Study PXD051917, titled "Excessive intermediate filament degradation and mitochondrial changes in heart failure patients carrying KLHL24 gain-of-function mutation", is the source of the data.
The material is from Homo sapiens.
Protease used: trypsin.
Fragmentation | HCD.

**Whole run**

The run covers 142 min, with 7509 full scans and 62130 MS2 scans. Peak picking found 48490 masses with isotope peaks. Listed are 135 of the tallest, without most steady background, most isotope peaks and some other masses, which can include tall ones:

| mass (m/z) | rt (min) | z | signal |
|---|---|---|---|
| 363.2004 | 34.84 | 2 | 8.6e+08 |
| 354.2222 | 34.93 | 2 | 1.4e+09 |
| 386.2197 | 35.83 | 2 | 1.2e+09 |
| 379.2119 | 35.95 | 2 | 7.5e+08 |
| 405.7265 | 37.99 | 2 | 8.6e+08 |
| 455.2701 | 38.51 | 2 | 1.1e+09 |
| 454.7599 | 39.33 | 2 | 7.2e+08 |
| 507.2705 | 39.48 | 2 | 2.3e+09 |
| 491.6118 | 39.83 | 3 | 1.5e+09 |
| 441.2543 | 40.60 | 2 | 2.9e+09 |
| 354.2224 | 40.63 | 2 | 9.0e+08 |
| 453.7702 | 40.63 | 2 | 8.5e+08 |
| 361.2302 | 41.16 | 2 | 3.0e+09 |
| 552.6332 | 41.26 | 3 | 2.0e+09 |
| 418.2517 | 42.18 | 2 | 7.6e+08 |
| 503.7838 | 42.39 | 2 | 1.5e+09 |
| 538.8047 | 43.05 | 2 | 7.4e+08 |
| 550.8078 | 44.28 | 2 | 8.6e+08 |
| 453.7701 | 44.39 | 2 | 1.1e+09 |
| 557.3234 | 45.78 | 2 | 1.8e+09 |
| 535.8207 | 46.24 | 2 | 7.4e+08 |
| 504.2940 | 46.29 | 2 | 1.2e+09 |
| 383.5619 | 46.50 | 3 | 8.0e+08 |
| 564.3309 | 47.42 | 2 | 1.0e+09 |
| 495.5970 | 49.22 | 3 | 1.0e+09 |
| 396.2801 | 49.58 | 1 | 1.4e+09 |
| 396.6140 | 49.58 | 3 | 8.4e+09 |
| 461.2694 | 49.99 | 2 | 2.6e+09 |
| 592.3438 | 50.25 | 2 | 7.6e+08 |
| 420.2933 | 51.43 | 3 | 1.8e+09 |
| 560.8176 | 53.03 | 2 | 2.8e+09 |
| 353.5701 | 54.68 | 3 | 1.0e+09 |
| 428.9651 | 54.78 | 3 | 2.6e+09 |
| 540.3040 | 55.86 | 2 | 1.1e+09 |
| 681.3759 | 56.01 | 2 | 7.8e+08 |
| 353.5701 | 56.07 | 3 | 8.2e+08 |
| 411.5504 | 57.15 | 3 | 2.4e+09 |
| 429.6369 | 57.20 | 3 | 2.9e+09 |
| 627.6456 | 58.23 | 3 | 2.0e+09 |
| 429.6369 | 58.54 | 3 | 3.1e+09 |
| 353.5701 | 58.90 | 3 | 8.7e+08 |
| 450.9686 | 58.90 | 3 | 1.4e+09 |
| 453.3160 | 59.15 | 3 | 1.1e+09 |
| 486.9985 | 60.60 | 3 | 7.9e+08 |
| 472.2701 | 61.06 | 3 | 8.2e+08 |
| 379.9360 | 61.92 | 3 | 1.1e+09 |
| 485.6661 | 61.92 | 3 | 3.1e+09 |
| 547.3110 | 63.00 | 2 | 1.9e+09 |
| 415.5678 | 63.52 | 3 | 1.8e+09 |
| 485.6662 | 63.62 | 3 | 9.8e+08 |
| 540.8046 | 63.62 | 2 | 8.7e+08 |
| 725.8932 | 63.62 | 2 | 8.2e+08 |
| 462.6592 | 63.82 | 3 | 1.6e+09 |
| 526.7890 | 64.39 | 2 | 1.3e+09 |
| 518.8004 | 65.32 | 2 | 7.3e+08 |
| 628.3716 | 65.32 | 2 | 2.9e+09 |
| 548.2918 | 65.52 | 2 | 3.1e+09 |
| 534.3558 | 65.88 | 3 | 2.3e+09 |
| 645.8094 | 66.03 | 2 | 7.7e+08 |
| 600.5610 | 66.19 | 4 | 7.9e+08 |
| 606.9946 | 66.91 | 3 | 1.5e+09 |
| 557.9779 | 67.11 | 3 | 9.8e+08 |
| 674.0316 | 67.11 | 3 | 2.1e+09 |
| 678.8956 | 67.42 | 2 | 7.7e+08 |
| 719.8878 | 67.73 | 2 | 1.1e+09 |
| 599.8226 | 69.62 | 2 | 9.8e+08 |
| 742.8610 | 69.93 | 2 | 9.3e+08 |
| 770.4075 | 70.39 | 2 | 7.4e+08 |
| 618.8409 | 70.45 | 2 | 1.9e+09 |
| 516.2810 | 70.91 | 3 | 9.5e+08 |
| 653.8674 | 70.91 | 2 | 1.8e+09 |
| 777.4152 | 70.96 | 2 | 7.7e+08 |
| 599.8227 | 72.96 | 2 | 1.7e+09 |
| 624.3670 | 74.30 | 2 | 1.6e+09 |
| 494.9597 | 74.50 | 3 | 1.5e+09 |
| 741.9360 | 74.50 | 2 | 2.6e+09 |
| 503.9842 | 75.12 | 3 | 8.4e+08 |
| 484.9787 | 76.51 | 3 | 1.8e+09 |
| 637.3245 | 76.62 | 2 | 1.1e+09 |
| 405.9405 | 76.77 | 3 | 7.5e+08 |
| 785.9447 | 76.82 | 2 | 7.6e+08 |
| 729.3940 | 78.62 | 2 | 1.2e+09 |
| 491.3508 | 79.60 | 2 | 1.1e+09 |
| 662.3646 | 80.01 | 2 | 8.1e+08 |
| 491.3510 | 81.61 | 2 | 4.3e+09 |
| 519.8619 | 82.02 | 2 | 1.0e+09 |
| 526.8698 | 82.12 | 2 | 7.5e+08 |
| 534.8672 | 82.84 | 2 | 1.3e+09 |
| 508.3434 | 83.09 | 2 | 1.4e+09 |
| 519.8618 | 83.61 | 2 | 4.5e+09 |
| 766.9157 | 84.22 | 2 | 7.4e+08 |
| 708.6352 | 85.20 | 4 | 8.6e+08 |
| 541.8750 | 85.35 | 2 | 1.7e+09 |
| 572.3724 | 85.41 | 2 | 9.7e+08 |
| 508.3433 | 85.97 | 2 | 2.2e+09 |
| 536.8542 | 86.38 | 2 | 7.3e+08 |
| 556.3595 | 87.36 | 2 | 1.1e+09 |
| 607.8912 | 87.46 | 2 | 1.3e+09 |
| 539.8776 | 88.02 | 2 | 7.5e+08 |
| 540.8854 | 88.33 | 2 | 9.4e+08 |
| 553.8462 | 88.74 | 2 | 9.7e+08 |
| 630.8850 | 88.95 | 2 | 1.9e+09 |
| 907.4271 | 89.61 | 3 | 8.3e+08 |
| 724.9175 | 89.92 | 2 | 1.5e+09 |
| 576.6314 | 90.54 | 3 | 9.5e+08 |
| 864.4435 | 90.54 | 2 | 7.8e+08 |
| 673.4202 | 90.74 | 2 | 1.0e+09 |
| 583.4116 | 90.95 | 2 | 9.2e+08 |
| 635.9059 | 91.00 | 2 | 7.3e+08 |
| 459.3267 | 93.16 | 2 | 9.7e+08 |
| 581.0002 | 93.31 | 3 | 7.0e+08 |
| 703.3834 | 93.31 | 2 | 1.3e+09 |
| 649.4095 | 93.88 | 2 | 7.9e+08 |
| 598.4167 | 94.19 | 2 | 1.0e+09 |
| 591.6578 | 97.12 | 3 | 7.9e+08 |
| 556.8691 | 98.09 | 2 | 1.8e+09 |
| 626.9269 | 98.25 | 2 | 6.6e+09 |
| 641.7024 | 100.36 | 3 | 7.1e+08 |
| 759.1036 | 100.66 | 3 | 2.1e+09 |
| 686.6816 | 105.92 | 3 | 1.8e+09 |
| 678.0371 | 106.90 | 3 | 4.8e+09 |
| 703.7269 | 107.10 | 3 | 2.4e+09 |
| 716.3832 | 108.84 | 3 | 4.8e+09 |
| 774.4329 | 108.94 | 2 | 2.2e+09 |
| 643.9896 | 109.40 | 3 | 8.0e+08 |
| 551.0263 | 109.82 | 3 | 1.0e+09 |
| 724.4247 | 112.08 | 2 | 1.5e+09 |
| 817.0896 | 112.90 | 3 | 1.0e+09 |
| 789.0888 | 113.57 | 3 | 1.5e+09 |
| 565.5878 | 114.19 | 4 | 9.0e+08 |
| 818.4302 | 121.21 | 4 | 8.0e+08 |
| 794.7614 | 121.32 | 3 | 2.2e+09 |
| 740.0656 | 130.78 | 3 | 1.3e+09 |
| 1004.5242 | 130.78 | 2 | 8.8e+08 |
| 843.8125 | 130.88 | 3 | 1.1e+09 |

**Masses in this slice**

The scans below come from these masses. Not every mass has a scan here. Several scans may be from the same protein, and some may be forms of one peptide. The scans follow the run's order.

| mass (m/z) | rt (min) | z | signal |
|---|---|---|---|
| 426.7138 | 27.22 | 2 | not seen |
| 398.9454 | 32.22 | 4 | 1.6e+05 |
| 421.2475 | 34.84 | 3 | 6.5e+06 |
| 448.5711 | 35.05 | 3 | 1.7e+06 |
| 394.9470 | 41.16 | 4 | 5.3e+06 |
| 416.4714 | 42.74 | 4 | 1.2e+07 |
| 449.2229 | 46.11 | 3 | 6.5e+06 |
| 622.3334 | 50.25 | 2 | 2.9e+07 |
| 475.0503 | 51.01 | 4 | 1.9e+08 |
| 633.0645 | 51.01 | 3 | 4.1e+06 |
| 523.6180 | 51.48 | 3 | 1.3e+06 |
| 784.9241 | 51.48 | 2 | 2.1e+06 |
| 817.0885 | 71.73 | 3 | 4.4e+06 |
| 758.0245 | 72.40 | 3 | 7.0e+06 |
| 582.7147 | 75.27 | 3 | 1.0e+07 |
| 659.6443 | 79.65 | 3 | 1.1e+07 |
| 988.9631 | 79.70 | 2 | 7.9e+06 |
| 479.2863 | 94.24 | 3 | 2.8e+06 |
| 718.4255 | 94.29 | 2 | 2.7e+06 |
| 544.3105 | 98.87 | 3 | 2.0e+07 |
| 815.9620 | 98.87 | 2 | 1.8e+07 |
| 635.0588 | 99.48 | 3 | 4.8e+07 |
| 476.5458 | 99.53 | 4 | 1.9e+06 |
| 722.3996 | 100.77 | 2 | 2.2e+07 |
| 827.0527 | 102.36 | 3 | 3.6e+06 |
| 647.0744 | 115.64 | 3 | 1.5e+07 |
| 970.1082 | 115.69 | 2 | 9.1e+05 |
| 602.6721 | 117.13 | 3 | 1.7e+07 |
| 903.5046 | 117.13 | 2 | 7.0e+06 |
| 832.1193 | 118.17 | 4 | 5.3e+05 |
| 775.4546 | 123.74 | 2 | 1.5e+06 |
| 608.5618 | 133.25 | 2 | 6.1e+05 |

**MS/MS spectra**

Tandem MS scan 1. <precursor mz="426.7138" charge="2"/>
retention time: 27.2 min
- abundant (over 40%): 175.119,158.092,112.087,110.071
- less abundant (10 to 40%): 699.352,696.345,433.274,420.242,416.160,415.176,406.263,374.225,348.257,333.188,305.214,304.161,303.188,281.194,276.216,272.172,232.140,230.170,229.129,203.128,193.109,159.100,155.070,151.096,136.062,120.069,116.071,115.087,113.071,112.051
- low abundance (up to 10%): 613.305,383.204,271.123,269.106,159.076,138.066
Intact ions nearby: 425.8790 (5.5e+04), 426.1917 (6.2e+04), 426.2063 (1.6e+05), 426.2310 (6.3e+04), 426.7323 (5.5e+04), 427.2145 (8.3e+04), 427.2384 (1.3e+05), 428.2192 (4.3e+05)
Peak assignments: -
ID: none found

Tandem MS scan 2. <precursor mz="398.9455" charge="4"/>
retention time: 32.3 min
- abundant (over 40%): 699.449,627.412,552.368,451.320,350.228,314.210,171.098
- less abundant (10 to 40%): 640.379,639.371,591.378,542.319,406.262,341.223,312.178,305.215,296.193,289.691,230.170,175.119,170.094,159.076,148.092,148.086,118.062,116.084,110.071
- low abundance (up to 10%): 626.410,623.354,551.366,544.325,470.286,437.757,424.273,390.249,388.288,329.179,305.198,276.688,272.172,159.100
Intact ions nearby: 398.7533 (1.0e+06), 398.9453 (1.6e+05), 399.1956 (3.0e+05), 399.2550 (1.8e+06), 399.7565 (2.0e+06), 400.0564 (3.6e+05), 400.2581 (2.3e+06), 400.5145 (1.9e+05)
Peak assignments: 175.119 -> y1; 110.071 -> imm(H); 305.215 -> cleaved tag; 406.262 -> a1; 312.178 -> y2
ID: (tmtpro)-EGSRPM(ox)MGDHR (long shot, 30%); or (tmtpro)-EGSRPMM(ox)GDHR (long shot, 30%)
The site of the modification is ambiguous.

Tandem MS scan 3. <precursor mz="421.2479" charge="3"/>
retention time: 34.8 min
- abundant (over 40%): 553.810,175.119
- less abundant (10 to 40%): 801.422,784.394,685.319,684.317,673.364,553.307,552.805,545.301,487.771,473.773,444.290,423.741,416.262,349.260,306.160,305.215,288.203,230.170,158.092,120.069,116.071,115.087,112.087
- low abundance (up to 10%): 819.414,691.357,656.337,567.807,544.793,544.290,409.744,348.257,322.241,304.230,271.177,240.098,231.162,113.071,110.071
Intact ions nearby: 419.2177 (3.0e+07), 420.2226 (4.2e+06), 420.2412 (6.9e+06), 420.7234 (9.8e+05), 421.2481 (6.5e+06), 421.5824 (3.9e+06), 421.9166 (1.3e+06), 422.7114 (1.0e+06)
Peak assignments: 175.119 -> y1; 545.301 -> y4; 158.092 -> y1-NH3; 801.422 -> y6; 112.087 -> imm(R-NH3); 416.262 -> y3; 673.364 -> y5; 487.771 -> b5++; 305.215 -> cleaved tag; 423.741 -> b4++; 784.394 -> y6-NH3; 288.203 -> y2; 656.337 -> y5-NH3; 271.177 -> y2-NH3; 231.162 -> b1++
ID: (tmtpro)-RQQEQLR (near certain, 99%)

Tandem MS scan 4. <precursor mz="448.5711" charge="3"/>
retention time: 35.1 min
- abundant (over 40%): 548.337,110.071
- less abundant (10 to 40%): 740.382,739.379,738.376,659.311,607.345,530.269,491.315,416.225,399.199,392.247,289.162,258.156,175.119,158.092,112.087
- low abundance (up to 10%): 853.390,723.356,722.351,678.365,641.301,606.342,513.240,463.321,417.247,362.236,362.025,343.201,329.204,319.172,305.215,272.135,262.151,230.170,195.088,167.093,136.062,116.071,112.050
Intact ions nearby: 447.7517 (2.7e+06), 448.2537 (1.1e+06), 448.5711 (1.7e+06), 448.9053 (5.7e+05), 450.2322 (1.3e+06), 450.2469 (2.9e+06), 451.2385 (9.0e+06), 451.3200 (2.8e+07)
Peak assignments: 110.071 -> imm(H); 548.337 -> b3; 175.119 -> y1; 416.225 -> y4; 659.311 -> y6; 530.269 -> y5; 392.247 -> b1; 399.199 -> y4-NH3; 491.315 -> b2; 112.087 -> imm(R-NH3); 158.092 -> y1-NH3; 343.201 -> b4++; 305.215 -> cleaved tag; 853.390 -> y8; 167.093 -> int GH-CO; 513.240 -> y5-NH3; 195.088 -> int GH; 641.301 -> y6-H2O; 463.321 -> a2; 319.172 -> y3; 262.151 -> y2
ID: (tmtpro)-SVGHENPGSR (near certain, 99%)

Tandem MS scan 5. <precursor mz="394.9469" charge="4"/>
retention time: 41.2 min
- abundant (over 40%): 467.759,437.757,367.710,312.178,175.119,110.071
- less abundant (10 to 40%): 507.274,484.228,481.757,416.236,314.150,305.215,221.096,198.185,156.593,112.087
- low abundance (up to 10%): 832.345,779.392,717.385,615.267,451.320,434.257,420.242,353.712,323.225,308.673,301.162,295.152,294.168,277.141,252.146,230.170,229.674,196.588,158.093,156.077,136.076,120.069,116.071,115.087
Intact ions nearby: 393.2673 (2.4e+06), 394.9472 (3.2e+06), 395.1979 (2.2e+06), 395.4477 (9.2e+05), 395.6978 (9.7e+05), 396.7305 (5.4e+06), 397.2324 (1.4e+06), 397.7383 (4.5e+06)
Peak assignments: 312.178 -> y2; 110.071 -> imm(H); 175.119 -> y1; 367.710 -> b4++; 305.215 -> cleaved tag; 484.228 -> y4; 481.757 -> b6++; 156.593 -> y2++; 112.087 -> imm(R-NH3); 416.236 -> b5++; 434.257 -> b1; 615.267 -> y5; 294.168 -> y2-H2O; 158.093 -> y1-NH3; 295.152 -> y2-NH3; 301.162 -> int GSR; 717.385 -> b4-NH3
ID: (tmtpro)-EGSRPMMGDHR (near certain, 99%)

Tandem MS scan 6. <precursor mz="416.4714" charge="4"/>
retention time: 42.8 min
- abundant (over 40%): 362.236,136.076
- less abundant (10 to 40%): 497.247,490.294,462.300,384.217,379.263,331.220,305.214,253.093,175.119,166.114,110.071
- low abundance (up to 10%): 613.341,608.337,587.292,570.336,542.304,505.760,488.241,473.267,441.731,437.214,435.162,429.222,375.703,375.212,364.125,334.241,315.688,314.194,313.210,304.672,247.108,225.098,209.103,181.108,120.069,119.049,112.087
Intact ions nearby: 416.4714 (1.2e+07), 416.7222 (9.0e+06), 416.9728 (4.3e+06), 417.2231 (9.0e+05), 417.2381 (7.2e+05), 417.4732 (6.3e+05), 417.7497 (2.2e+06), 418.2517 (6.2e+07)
Peak assignments: 136.076 -> imm(Y); 362.236 -> b1; 110.071 -> imm(H); 384.217 -> y6++; 175.119 -> y1; 490.294 -> b2; 331.220 -> y2; 166.114 -> y2++; 497.247 -> y8-NH3++; 253.093 -> int DH; 462.300 -> a2; 305.214 -> cleaved tag; 315.688 -> y5++; 314.194 -> y2-NH3; 112.087 -> imm(R-NH3); 613.341 -> y5-NH3; 209.103 -> int HA; 441.731 -> y7++; 375.703 -> y6-NH3++; 542.304 -> y4-NH3; 181.108 -> int HA-CO; 505.760 -> y8++; 437.214 -> int DHAI; 334.241 -> a1; 313.210 -> y2-H2O; 225.098 -> int DH-CO; 473.267 -> b2-NH3; 587.292 -> y9++; 429.222 -> y3-NH3; 375.212 -> y6-H2O++
ID: (tmtpro)-GQYQDHAIDRR (near certain, 99%)

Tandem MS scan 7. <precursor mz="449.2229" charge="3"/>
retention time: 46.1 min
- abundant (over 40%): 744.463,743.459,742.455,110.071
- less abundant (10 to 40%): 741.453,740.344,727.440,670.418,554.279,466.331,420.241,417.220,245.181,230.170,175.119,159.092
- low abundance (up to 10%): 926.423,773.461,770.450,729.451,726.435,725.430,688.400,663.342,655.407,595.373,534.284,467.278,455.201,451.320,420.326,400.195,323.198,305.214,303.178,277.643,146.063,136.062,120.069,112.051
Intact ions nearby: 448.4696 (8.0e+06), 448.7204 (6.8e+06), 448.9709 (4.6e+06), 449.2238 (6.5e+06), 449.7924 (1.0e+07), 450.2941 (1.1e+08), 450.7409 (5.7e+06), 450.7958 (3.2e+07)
Peak assignments: 110.071 -> imm(H); 159.092 -> imm(W); 420.241 -> b1; 417.220 -> y3; 175.119 -> y1; 554.279 -> y4; 740.344 -> y6; 305.214 -> cleaved tag; 277.643 -> y4++; 663.342 -> b3; 455.201 -> y7-NH3++; 926.423 -> y7; 303.178 -> y2; 400.195 -> y3-NH3
ID: (tmtpro)-DWGEHNQR (near certain, 99%)

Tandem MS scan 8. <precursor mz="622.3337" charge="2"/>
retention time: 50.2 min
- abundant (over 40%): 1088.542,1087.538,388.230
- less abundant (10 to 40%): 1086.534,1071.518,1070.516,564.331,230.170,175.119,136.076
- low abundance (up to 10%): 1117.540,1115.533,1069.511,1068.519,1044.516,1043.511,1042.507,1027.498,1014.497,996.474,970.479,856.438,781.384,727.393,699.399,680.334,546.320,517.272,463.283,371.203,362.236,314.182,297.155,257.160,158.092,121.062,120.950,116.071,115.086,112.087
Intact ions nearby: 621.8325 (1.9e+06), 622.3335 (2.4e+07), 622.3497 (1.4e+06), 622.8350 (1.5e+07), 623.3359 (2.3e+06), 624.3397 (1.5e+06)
Peak assignments: 388.230 -> y4; 175.119 -> y1; 564.331 -> b3; 136.076 -> imm(Y); 158.092 -> y1-NH3; 970.479 -> b7; 371.203 -> y4-NH3; 727.393 -> b4; 856.438 -> b5; 680.334 -> y6; 112.087 -> imm(R-NH3); 257.160 -> y2-NH3; 546.320 -> b3-H2O; 463.283 -> b2; 517.272 -> y5; 781.384 -> y7; 362.236 -> b1; 699.399 -> a4; 314.182 -> y3-NH3
ID: (tmtpro)-GTTYEGGVR (near certain, 99%)

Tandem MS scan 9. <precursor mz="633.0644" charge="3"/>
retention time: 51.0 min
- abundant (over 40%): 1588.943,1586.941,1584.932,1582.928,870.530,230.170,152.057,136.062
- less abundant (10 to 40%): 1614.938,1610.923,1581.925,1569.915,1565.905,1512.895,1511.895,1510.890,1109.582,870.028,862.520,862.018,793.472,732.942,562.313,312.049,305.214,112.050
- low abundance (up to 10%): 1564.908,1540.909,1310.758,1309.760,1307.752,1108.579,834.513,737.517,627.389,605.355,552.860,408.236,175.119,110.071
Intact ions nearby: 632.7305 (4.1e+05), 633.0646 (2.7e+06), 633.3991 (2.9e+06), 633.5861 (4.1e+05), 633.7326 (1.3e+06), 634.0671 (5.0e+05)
Peak assignments: 793.472 -> y5; 305.214 -> cleaved tag; 552.860 -> b5++; 627.389 -> precursor-NH3+++; 737.517 -> b1
ID: (tmtpro)-K(tmtpro)GPGRPTGSK(tmtpro) (toss-up, 60%)

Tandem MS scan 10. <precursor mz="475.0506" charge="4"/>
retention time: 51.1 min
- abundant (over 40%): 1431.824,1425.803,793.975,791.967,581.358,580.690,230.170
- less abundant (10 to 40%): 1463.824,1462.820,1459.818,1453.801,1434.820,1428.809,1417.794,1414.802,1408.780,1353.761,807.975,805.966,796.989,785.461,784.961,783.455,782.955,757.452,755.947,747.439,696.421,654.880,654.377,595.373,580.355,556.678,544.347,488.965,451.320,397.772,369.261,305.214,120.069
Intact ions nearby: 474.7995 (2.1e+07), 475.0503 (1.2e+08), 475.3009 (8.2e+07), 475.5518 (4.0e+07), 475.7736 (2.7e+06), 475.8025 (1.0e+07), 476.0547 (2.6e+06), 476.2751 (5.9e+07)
Peak assignments: 305.214 -> cleaved tag; 397.772 -> b2++; 595.373 -> y3; 544.347 -> b5-NH3++; 369.261 -> b1++; 451.320 -> y1; 696.421 -> y4
ID: (tmtpro)-K(tmtpro)GPGRPTGSK(tmtpro) (very likely, 90%)

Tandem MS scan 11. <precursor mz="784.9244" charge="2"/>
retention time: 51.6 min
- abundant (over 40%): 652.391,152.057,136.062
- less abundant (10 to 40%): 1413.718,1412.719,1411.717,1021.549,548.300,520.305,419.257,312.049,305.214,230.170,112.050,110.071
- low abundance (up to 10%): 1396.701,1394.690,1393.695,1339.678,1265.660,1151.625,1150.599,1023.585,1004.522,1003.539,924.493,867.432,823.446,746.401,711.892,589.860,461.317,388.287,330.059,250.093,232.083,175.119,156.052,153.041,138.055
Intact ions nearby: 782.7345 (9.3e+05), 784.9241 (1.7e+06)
Peak assignments: 548.300 -> b2; 1021.549 -> y6; 305.214 -> cleaved tag; 419.257 -> b1; 520.305 -> a2; 746.401 -> b4; 823.446 -> y4; 1150.599 -> y7; 924.493 -> y5; 1003.539 -> y6-H2O; 1004.522 -> y6-NH3; 589.860 -> b5++
ID: (tmtpro)-NEPTK(tmtpro)ENE (near certain, 99%)

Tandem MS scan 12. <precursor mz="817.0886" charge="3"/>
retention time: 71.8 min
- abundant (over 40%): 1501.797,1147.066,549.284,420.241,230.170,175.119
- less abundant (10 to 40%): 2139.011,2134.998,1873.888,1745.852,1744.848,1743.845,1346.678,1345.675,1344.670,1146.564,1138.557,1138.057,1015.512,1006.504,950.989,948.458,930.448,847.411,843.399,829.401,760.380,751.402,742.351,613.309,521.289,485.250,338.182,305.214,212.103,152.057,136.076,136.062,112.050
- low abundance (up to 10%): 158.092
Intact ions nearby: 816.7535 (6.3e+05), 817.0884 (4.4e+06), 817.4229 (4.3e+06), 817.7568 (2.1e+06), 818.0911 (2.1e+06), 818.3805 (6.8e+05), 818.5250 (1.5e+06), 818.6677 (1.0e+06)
Peak assignments: 549.284 -> b2; 420.241 -> b1; 175.119 -> y1; 1501.797 -> y9; 613.309 -> y4; 950.989 -> y13++; 521.289 -> a2; 751.402 -> y9++; 843.399 -> y6; 305.214 -> cleaved tag; 760.380 -> b4; 212.103 -> int PN; 948.458 -> b6; 847.411 -> b5; 930.448 -> b6-H2O; 829.401 -> b5-H2O; 742.351 -> y5; 338.182 -> y2; 1015.512 -> y14++; 136.076 -> imm(Y); 1006.504 -> y14-H2O++; 485.250 -> y3; 158.092 -> y1-NH3
ID: (tmtpro)-DEPNSTPEK(tmtpro)TEQFYR (near certain, 99%)

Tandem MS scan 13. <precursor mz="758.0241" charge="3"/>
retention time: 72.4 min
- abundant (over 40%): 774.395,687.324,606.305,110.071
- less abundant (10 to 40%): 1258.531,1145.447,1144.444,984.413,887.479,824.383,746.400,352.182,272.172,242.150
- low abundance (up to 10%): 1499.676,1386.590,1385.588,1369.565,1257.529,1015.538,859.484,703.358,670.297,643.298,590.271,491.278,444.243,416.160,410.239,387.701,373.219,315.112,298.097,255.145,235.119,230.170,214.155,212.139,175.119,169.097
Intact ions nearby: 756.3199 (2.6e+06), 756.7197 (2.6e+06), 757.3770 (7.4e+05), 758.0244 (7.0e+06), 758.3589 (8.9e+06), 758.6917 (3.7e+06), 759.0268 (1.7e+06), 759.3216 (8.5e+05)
Peak assignments: 606.305 -> b3; 687.324 -> y6; 774.395 -> b5; 110.071 -> imm(H); 887.479 -> b6; 1145.447 -> y9 13C; 1144.444 -> y9; 746.400 -> a5; 824.383 -> y7; 1258.531 -> y10 13C; 984.413 -> y8; 242.150 -> int LQ; 272.172 -> y2; 255.145 -> y2-NH3; 1257.529 -> y10; 1015.538 -> b7; 175.119 -> y1; 491.278 -> b2; 1386.590 -> y11 13C; 590.271 -> y5; 169.097 -> int PA; 670.297 -> y6-NH3; 703.358 -> b4; 859.484 -> a6; 1385.588 -> y11; 416.160 -> int PGC(cam)T; 315.112 -> int PGC(cam); 410.239 -> int PALQ; 214.155 -> int LQ-CO; 373.219 -> y3; 235.119 -> int HP; 298.097 -> int C(cam)H
ID: (tmtpro)-GEDPALQIC(cam)C(cam)HPGC(cam)TPR (near certain, 99%)

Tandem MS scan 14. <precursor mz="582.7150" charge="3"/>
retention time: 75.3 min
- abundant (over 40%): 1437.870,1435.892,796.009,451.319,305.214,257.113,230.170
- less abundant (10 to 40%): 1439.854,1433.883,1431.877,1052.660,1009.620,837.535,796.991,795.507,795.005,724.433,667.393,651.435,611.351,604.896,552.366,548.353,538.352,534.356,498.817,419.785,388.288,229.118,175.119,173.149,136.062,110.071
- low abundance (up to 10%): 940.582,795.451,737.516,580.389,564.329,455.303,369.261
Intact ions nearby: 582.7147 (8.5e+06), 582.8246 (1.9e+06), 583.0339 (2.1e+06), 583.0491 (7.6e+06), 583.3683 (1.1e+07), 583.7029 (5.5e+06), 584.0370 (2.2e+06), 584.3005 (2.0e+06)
Peak assignments: 451.319 -> y1; 305.214 -> cleaved tag; 538.352 -> y2; 498.817 -> b4++; 651.435 -> y3; 548.353 -> b5++; 837.535 -> y5; 604.896 -> b6++; 1009.620 -> y7; 419.785 -> b2++; 737.516 -> b1; 455.303 -> b3++; 369.261 -> b1++
ID: (tmtpro)-K(tmtpro)TASVLSK(tmtpro) (near certain, 99%)

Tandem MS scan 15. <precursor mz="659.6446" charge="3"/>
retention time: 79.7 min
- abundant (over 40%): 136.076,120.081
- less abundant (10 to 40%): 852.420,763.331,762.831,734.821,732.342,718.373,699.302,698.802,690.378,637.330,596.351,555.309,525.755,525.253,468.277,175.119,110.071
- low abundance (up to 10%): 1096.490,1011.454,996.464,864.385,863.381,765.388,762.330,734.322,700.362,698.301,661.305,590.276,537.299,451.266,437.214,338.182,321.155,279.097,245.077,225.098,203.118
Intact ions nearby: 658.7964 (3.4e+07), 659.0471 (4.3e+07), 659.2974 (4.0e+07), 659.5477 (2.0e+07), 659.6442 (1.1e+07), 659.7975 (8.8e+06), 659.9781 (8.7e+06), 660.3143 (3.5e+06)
Peak assignments: 136.076 -> imm(Y); 175.119 -> y1; 555.309 -> b2; 718.373 -> b3; 637.330 -> y5; 468.277 -> b1; 852.420 -> y7; 690.378 -> a3; 537.299 -> b2-H2O; 996.464 -> b5; 765.388 -> y6; 451.266 -> y3; 338.182 -> y2; 700.362 -> b3-H2O; 245.077 -> int DE; 279.097 -> int YD; 1096.490 -> y9; 321.155 -> y2-NH3
ID: (tmtpro)-YSYYDESQGEIYR (near certain, 99%)
Probable co-eluting peptide: (tmtpro)-REC(cam)PSDEC(cam)GAGVFMASHFDR, 4+, precursor 658.80. Ions: 437.214 -> y3; 661.305 -> y5; 732.342 -> y6; 863.381 -> y7

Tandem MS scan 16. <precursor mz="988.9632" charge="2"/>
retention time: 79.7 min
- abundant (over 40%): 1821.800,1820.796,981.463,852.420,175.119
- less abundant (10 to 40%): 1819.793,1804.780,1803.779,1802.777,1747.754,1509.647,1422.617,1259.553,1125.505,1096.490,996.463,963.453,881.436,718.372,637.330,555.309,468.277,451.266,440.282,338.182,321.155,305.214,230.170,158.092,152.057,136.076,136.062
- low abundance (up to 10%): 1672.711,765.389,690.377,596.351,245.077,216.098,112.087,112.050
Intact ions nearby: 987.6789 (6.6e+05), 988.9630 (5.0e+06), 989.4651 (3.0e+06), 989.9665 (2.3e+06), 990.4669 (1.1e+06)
Same neutral mass as scan 15, at another charge and at about the same time. Shared peaks include that scan's b5, y1, y2, y3, y5, y6, y7 and y9.
Peak assignments: 981.463 -> y8; 175.119 -> y1; 852.420 -> y7; 468.277 -> b1; 136.076 -> imm(Y); 440.282 -> a1; 451.266 -> y3; 1509.647 -> y12; 996.463 -> b5; 305.214 -> cleaved tag; 555.309 -> b2; 718.372 -> b3; 321.155 -> y2-NH3; 637.330 -> y5; 1259.553 -> y10; 1096.490 -> y9; 338.182 -> y2; 881.436 -> b4; 1422.617 -> y11; 1125.505 -> b6; 963.453 -> y8-H2O; 158.092 -> y1-NH3; 690.377 -> a3; 765.389 -> y6; 112.087 -> imm(R-NH3); 216.098 -> int SQ; 245.077 -> int DE
ID: (tmtpro)-YSYYDESQGEIYR (near certain, 99%)

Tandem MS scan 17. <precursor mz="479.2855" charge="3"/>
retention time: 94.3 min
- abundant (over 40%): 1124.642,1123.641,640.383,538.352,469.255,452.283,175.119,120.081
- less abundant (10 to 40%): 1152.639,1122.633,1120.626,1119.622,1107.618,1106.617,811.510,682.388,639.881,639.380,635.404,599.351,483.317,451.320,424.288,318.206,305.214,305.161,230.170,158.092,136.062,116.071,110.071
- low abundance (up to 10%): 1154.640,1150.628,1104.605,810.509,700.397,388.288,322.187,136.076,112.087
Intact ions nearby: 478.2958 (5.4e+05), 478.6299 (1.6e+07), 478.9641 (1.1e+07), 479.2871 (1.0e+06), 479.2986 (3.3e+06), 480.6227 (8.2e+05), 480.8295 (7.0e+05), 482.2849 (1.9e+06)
Peak assignments: 120.081 -> imm(F); 452.283 -> b1; 538.352 -> y2; 451.320 -> y1; 305.214 -> cleaved tag; 599.351 -> b2; 635.404 -> y3; 682.388 -> b3-H2O; 424.288 -> a1; 318.206 -> y3++; 700.397 -> b3
ID: (tmtpro)-FFTTPSK(tmtpro) (near certain, 99%)

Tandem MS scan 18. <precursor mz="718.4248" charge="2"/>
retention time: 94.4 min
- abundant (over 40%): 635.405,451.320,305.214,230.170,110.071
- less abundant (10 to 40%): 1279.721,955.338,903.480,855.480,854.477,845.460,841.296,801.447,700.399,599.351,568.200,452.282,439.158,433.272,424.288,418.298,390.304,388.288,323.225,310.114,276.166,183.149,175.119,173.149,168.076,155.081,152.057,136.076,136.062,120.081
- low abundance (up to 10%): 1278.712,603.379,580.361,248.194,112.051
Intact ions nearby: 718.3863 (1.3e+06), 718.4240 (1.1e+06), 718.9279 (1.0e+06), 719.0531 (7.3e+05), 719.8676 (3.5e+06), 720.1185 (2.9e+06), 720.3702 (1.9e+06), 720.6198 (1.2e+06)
The same neutral mass as scan 17, in a different charge state and at about the same time. The peaks in common include that scan's b1, b2, b3, y1 and y3.
Peak assignments: 305.214 -> cleaved tag; 451.320 -> y1; 635.405 -> y3; 452.282 -> b1; 120.081 -> imm(F); 599.351 -> b2; 424.288 -> a1; 700.399 -> b3; 801.447 -> b4
ID: (tmtpro)-FFTTPSK(tmtpro) (near certain, 98%)

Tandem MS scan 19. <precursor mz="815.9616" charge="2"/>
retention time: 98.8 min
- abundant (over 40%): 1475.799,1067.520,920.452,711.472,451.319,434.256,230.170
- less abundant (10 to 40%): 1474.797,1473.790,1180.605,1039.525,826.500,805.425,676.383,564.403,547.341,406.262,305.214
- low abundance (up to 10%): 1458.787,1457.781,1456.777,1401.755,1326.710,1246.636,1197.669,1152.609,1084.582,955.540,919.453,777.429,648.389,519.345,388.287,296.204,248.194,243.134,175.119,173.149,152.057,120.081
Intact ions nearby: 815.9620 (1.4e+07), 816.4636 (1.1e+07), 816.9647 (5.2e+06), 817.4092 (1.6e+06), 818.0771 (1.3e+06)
Peak assignments: 920.452 -> b5; 451.319 -> y1; 434.256 -> b1; 1067.520 -> b6; 711.472 -> y3; 676.383 -> b3; 547.341 -> b2; 305.214 -> cleaved tag; 564.403 -> y2; 1180.605 -> b7; 805.425 -> b4; 406.262 -> a1; 826.500 -> y4; 1039.525 -> a6; 955.540 -> y5; 120.081 -> imm(F); 519.345 -> a2; 1197.669 -> y7; 1152.609 -> a7; 1084.582 -> y6; 243.134 -> int LE; 777.429 -> a4; 648.389 -> a3
ID: (tmtpro)-ELEEDFIK(tmtpro) (near certain, 99%)

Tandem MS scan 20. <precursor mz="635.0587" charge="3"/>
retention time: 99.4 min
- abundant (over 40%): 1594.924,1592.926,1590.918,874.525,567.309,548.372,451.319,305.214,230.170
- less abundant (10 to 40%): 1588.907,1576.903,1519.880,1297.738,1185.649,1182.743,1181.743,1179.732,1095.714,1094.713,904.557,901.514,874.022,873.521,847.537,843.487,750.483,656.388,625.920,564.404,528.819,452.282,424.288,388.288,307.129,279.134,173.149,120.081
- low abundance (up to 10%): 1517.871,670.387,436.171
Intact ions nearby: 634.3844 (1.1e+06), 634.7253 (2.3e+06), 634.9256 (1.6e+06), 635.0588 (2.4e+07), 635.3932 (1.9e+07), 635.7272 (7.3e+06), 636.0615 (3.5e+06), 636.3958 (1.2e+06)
Peak assignments: 451.319 -> y1; 305.214 -> cleaved tag; 567.309 -> b2; 564.404 -> y2; 904.557 -> y5; 120.081 -> imm(F); 847.537 -> y4; 452.282 -> b1; 528.819 -> b4++; 424.288 -> a1; 750.483 -> y3; 670.387 -> b6++
ID: (tmtpro)-FDK(tmtpro)GPWLK(tmtpro) (near certain, 99%)

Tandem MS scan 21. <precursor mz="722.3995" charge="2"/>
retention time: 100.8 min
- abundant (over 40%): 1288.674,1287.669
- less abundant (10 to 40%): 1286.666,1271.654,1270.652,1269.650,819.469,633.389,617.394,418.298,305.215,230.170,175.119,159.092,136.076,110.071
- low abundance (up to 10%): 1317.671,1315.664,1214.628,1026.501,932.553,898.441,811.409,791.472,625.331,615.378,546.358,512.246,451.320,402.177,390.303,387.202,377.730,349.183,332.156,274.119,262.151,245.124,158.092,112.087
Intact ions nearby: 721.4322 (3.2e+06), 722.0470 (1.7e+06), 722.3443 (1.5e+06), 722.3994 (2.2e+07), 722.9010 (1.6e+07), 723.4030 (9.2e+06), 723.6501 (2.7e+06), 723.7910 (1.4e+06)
Peak assignments: 175.119 -> y1; 159.092 -> imm(W); 633.389 -> b3; 136.076 -> imm(Y); 418.298 -> b1; 305.215 -> cleaved tag; 819.469 -> b4; 1026.501 -> y8; 158.092 -> y1-NH3; 546.358 -> b2; 932.553 -> b5; 898.441 -> y7; 390.303 -> a1; 245.124 -> y2-NH3; 625.331 -> y5; 512.246 -> y4; 112.087 -> imm(R-NH3); 811.409 -> y6; 402.177 -> int QSW; 262.151 -> y2; 332.156 -> y3-NH3; 791.472 -> a4; 349.183 -> y3; 615.378 -> b3-H2O; 387.202 -> int SWL
ID: (tmtpro)-LQSWLYSSR (near certain, 99%)

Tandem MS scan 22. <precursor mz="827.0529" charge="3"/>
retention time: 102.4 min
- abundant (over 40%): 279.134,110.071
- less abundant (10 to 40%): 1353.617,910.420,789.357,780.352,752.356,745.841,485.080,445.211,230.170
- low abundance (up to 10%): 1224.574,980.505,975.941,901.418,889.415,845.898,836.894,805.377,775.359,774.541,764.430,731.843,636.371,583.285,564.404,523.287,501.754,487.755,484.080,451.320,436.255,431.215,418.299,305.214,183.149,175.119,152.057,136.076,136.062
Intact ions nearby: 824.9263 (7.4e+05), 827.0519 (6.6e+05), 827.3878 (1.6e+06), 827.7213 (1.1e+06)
Peak assignments: 110.071 -> imm(H); 279.134 -> y2; 910.420 -> b13++; 745.841 -> b10++; 789.357 -> y6; 780.352 -> b11-H2O++; 1353.617 -> b9; 836.894 -> b12-H2O++; 1224.574 -> b8; 523.287 -> b2; 636.371 -> b3; 764.430 -> b4; 136.076 -> imm(Y); 980.505 -> b6; 305.214 -> cleaved tag; 901.418 -> b13-H2O++; 436.255 -> b1; 845.898 -> b12++; 975.941 -> b14++
ID: (tmtpro)-MSLQTDEDEHSIEMHLPY (near certain, 99%)

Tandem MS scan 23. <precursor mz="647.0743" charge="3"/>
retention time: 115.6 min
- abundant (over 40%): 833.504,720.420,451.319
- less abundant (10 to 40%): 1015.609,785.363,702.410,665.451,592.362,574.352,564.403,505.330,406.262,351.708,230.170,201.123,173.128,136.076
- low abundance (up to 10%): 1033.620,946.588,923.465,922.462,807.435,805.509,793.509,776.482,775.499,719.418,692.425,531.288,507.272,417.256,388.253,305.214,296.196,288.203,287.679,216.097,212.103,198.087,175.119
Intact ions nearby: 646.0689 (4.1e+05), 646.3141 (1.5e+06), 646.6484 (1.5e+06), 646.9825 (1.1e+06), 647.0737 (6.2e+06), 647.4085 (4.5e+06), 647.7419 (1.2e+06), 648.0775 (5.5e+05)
Peak assignments: 720.420 -> b4; 451.319 -> y1; 833.504 -> b5; 564.403 -> y2; 665.451 -> y3; 505.330 -> b2; 592.362 -> b3; 406.262 -> b1; 1015.609 -> b7-H2O; 702.410 -> b4-H2O; 173.128 -> int IS-CO; 574.352 -> b3-H2O; 201.123 -> int IS; 793.509 -> y4; 946.588 -> b6; 692.425 -> a4; 776.482 -> y4-NH3; 305.214 -> cleaved tag; 805.509 -> a5; 388.253 -> y4-H2O++; 198.087 -> int SQ-H2O; 1033.620 -> b7; 775.499 -> y4-H2O; 216.097 -> int SQ
ID: (tmtpro)-TVSQIISLQTLK(tmtpro) (near certain, 99%)
Probable co-eluting peptide: (tmtpro)-SDYDMVDYLNELR, 3+, precursor 646.31. Ions: 175.119 -> y1; 288.203 -> y2; 507.272 -> b2; 531.288 -> y4; 785.363 -> b4; 807.435 -> y6; 922.462 -> y7

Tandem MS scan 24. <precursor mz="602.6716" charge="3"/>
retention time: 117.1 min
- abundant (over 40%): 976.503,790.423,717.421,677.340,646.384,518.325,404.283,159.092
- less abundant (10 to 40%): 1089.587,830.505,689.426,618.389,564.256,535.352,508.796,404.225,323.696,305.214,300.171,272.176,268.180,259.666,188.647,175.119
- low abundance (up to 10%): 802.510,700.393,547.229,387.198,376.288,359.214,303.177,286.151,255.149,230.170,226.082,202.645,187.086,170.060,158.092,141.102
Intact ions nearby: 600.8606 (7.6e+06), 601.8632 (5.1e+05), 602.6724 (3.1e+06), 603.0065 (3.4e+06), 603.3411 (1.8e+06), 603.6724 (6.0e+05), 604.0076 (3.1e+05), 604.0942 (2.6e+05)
Peak assignments: 159.092 -> imm(W); 717.421 -> b4; 646.384 -> b3; 677.340 -> y6; 976.503 -> y8; 518.325 -> b2; 404.283 -> b1; 790.423 -> y7; 830.505 -> b5; 564.256 -> y5; 175.119 -> y1; 272.176 -> int IW-CO; 300.171 -> int IW; 305.214 -> cleaved tag; 689.426 -> a4; 404.225 -> y4; 618.389 -> a3; 1089.587 -> y9; 158.092 -> y1-NH3; 303.177 -> y3; 547.229 -> y5-NH3; 376.288 -> a1; 286.151 -> y3-NH3; 387.198 -> y4-NH3; 802.510 -> a5; 700.393 -> b4-NH3
ID: (tmtpro)-VNQAIWLLC(cam)TGAR (near certain, 99%)

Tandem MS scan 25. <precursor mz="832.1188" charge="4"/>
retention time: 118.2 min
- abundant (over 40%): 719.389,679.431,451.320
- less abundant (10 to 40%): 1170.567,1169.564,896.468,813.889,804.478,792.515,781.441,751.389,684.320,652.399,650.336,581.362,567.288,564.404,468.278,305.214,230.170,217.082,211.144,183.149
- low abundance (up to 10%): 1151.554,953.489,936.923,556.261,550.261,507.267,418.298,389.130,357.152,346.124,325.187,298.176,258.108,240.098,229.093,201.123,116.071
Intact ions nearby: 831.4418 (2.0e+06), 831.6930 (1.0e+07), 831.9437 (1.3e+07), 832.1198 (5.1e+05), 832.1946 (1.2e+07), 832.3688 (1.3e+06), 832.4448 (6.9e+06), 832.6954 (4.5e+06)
Peak assignments: 650.336 -> b9++; 751.389 -> y7; 305.214 -> cleaved tag; 813.889 -> b12++; 936.923 -> b14++; 507.267 -> y5
ID: (tmtpro)-STRPFSGFDPDDMDVDEDEDPFGAFGR (toss-up, 60%)

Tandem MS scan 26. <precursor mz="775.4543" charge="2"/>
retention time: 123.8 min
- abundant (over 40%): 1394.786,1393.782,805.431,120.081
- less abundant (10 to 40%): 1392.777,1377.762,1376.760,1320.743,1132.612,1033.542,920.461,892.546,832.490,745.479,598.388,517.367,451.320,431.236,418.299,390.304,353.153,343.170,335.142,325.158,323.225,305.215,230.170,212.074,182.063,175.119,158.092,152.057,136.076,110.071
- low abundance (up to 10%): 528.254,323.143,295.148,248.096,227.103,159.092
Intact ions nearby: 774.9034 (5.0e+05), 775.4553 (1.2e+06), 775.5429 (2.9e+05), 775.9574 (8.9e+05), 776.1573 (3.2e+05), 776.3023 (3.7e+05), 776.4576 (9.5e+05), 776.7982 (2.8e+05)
Peak assignments: 805.431 -> y8; 120.081 -> imm(F); 175.119 -> y1; 418.299 -> b1; 305.215 -> cleaved tag; 745.479 -> b4; 1132.612 -> y11; 390.304 -> a1; 517.367 -> b2; 892.546 -> b5; 1033.542 -> y10; 343.170 -> y4-NH3; 158.092 -> y1-NH3; 920.461 -> y9; 431.236 -> y5; 528.254 -> y6-NH3
ID: (tmtpro)-LVLDFINAGGAR (near certain, 99%)

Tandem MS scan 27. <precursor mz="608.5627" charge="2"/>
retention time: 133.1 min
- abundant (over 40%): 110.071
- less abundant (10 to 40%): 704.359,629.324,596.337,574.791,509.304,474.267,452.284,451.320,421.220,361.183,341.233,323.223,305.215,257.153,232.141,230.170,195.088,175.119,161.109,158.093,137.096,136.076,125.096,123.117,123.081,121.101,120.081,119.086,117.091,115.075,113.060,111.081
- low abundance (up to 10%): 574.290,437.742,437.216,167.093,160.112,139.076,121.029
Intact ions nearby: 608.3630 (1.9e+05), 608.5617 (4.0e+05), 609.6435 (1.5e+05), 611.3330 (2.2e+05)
Peak assignments: -
ID: unidentified

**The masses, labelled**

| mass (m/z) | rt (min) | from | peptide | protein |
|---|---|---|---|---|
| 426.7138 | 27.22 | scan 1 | not assigned | - |
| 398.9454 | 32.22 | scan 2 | (tmtpro)-EGSRPM(ox)MGDHR (only a guess) | SAFB2, if the peptide is right |
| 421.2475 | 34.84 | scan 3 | (tmtpro)-RQQEQLR | SAFB2 |
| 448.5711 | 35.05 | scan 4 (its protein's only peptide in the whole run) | (tmtpro)-SVGHENPGSR | MLF1 (rests on one peptide) |
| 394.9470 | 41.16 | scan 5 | (tmtpro)-EGSRPMMGDHR | SAFB2 |
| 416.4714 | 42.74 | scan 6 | (tmtpro)-GQYQDHAIDRR | SAFB2 |
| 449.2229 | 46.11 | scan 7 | (tmtpro)-DWGEHNQR | SAFB2 |
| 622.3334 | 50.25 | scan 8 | (tmtpro)-GTTYEGGVR | ARSA |
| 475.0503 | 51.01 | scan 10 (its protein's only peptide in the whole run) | (tmtpro)-K(tmtpro)GPGRPTGSK(tmtpro) | HMGB2 (rests on one peptide) |
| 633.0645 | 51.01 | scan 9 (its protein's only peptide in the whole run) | (tmtpro)-K(tmtpro)GPGRPTGSK(tmtpro) (uncertain) | HMGB2, if the peptide is right (rests on one peptide) |
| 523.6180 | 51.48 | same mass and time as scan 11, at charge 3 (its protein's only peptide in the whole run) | (tmtpro)-NEPTK(tmtpro)ENE | HEBP2 (rests on one peptide) |
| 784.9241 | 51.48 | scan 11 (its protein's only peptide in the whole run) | (tmtpro)-NEPTK(tmtpro)ENE | HEBP2 (rests on one peptide) |
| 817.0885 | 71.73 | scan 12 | (tmtpro)-DEPNSTPEK(tmtpro)TEQFYR | RSL1D1 |
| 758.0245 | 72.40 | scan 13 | (tmtpro)-GEDPALQIC(cam)C(cam)HPGC(cam)TPR | ARSA |
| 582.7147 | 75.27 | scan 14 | (tmtpro)-K(tmtpro)TASVLSK(tmtpro) | RSL1D1 |
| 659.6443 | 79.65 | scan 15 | (tmtpro)-YSYYDESQGEIYR | MEMO1 |
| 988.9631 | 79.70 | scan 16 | (tmtpro)-YSYYDESQGEIYR | MEMO1 |
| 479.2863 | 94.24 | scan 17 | (tmtpro)-FFTTPSK(tmtpro) | RSL1D1 |
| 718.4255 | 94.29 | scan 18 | (tmtpro)-FFTTPSK(tmtpro) | RSL1D1 |
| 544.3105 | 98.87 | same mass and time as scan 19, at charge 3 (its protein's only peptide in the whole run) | (tmtpro)-ELEEDFIK(tmtpro) | COTL1 (rests on one peptide) |
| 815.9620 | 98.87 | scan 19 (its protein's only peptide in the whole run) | (tmtpro)-ELEEDFIK(tmtpro) | COTL1 (rests on one peptide) |
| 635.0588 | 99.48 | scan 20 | (tmtpro)-FDK(tmtpro)GPWLK(tmtpro) | NDUFA10 |
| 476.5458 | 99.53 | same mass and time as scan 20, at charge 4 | (tmtpro)-FDK(tmtpro)GPWLK(tmtpro) | NDUFA10 |
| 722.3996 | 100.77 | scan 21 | (tmtpro)-LQSWLYSSR | NDUFA10 |
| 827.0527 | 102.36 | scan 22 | (tmtpro)-MSLQTDEDEHSIEMHLPY | MEMO1 |
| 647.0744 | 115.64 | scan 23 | (tmtpro)-TVSQIISLQTLK(tmtpro) | RSL1D1 |
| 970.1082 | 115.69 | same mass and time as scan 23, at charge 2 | (tmtpro)-TVSQIISLQTLK(tmtpro) | RSL1D1 |
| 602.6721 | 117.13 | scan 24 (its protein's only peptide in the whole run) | (tmtpro)-VNQAIWLLC(cam)TGAR | RPS5 (rests on one peptide) |
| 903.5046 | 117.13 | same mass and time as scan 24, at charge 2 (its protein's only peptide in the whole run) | (tmtpro)-VNQAIWLLC(cam)TGAR | RPS5 (rests on one peptide) |
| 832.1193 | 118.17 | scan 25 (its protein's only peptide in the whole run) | (tmtpro)-STRPFSGFDPDDMDVDEDEDPFGAFGR (uncertain) | DNAJB5, if the peptide is right (rests on one peptide) |
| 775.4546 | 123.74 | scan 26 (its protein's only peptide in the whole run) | (tmtpro)-LVLDFINAGGAR | KLHL42 (rests on one peptide) |
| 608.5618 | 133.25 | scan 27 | not assigned | - |

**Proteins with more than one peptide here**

- Scans 3, 5, 6 and 7: 4 peptides of Scaffold attachment factor B2 (SAFB2, Q14151). These scans cover residues 714-720, 774-795 and 846-853 of its 953 residues. Scan 2 may belong here too.
- Scans 8 and 13: 2 peptides of Arylsulfatase A (ARSA, P15289). These scans cover residues 303-311 and 480-496 of its 507 residues.
- Scans 12, 14, 17, 18 and 23: 4 peptides of Ribosomal L1 domain-containing protein 1 (RSL1D1, O76021). These scans cover residues 101-115, 125-136, 311-318 and 462-468 of its 490 residues.
- Scans 15, 16 and 22: 2 peptides of Protein MEMO1 (MEMO1, Q9Y316). These scans cover residues 122-139 and 199-211 of its 297 residues.
- Scans 20 and 21: 2 peptides of NADH dehydrogenase [ubiquinone] 1 alpha subcomplex subunit 10, mitochondrial (NDUFA10, O95299). These scans cover residues 131-139 and 278-285 of its 355 residues.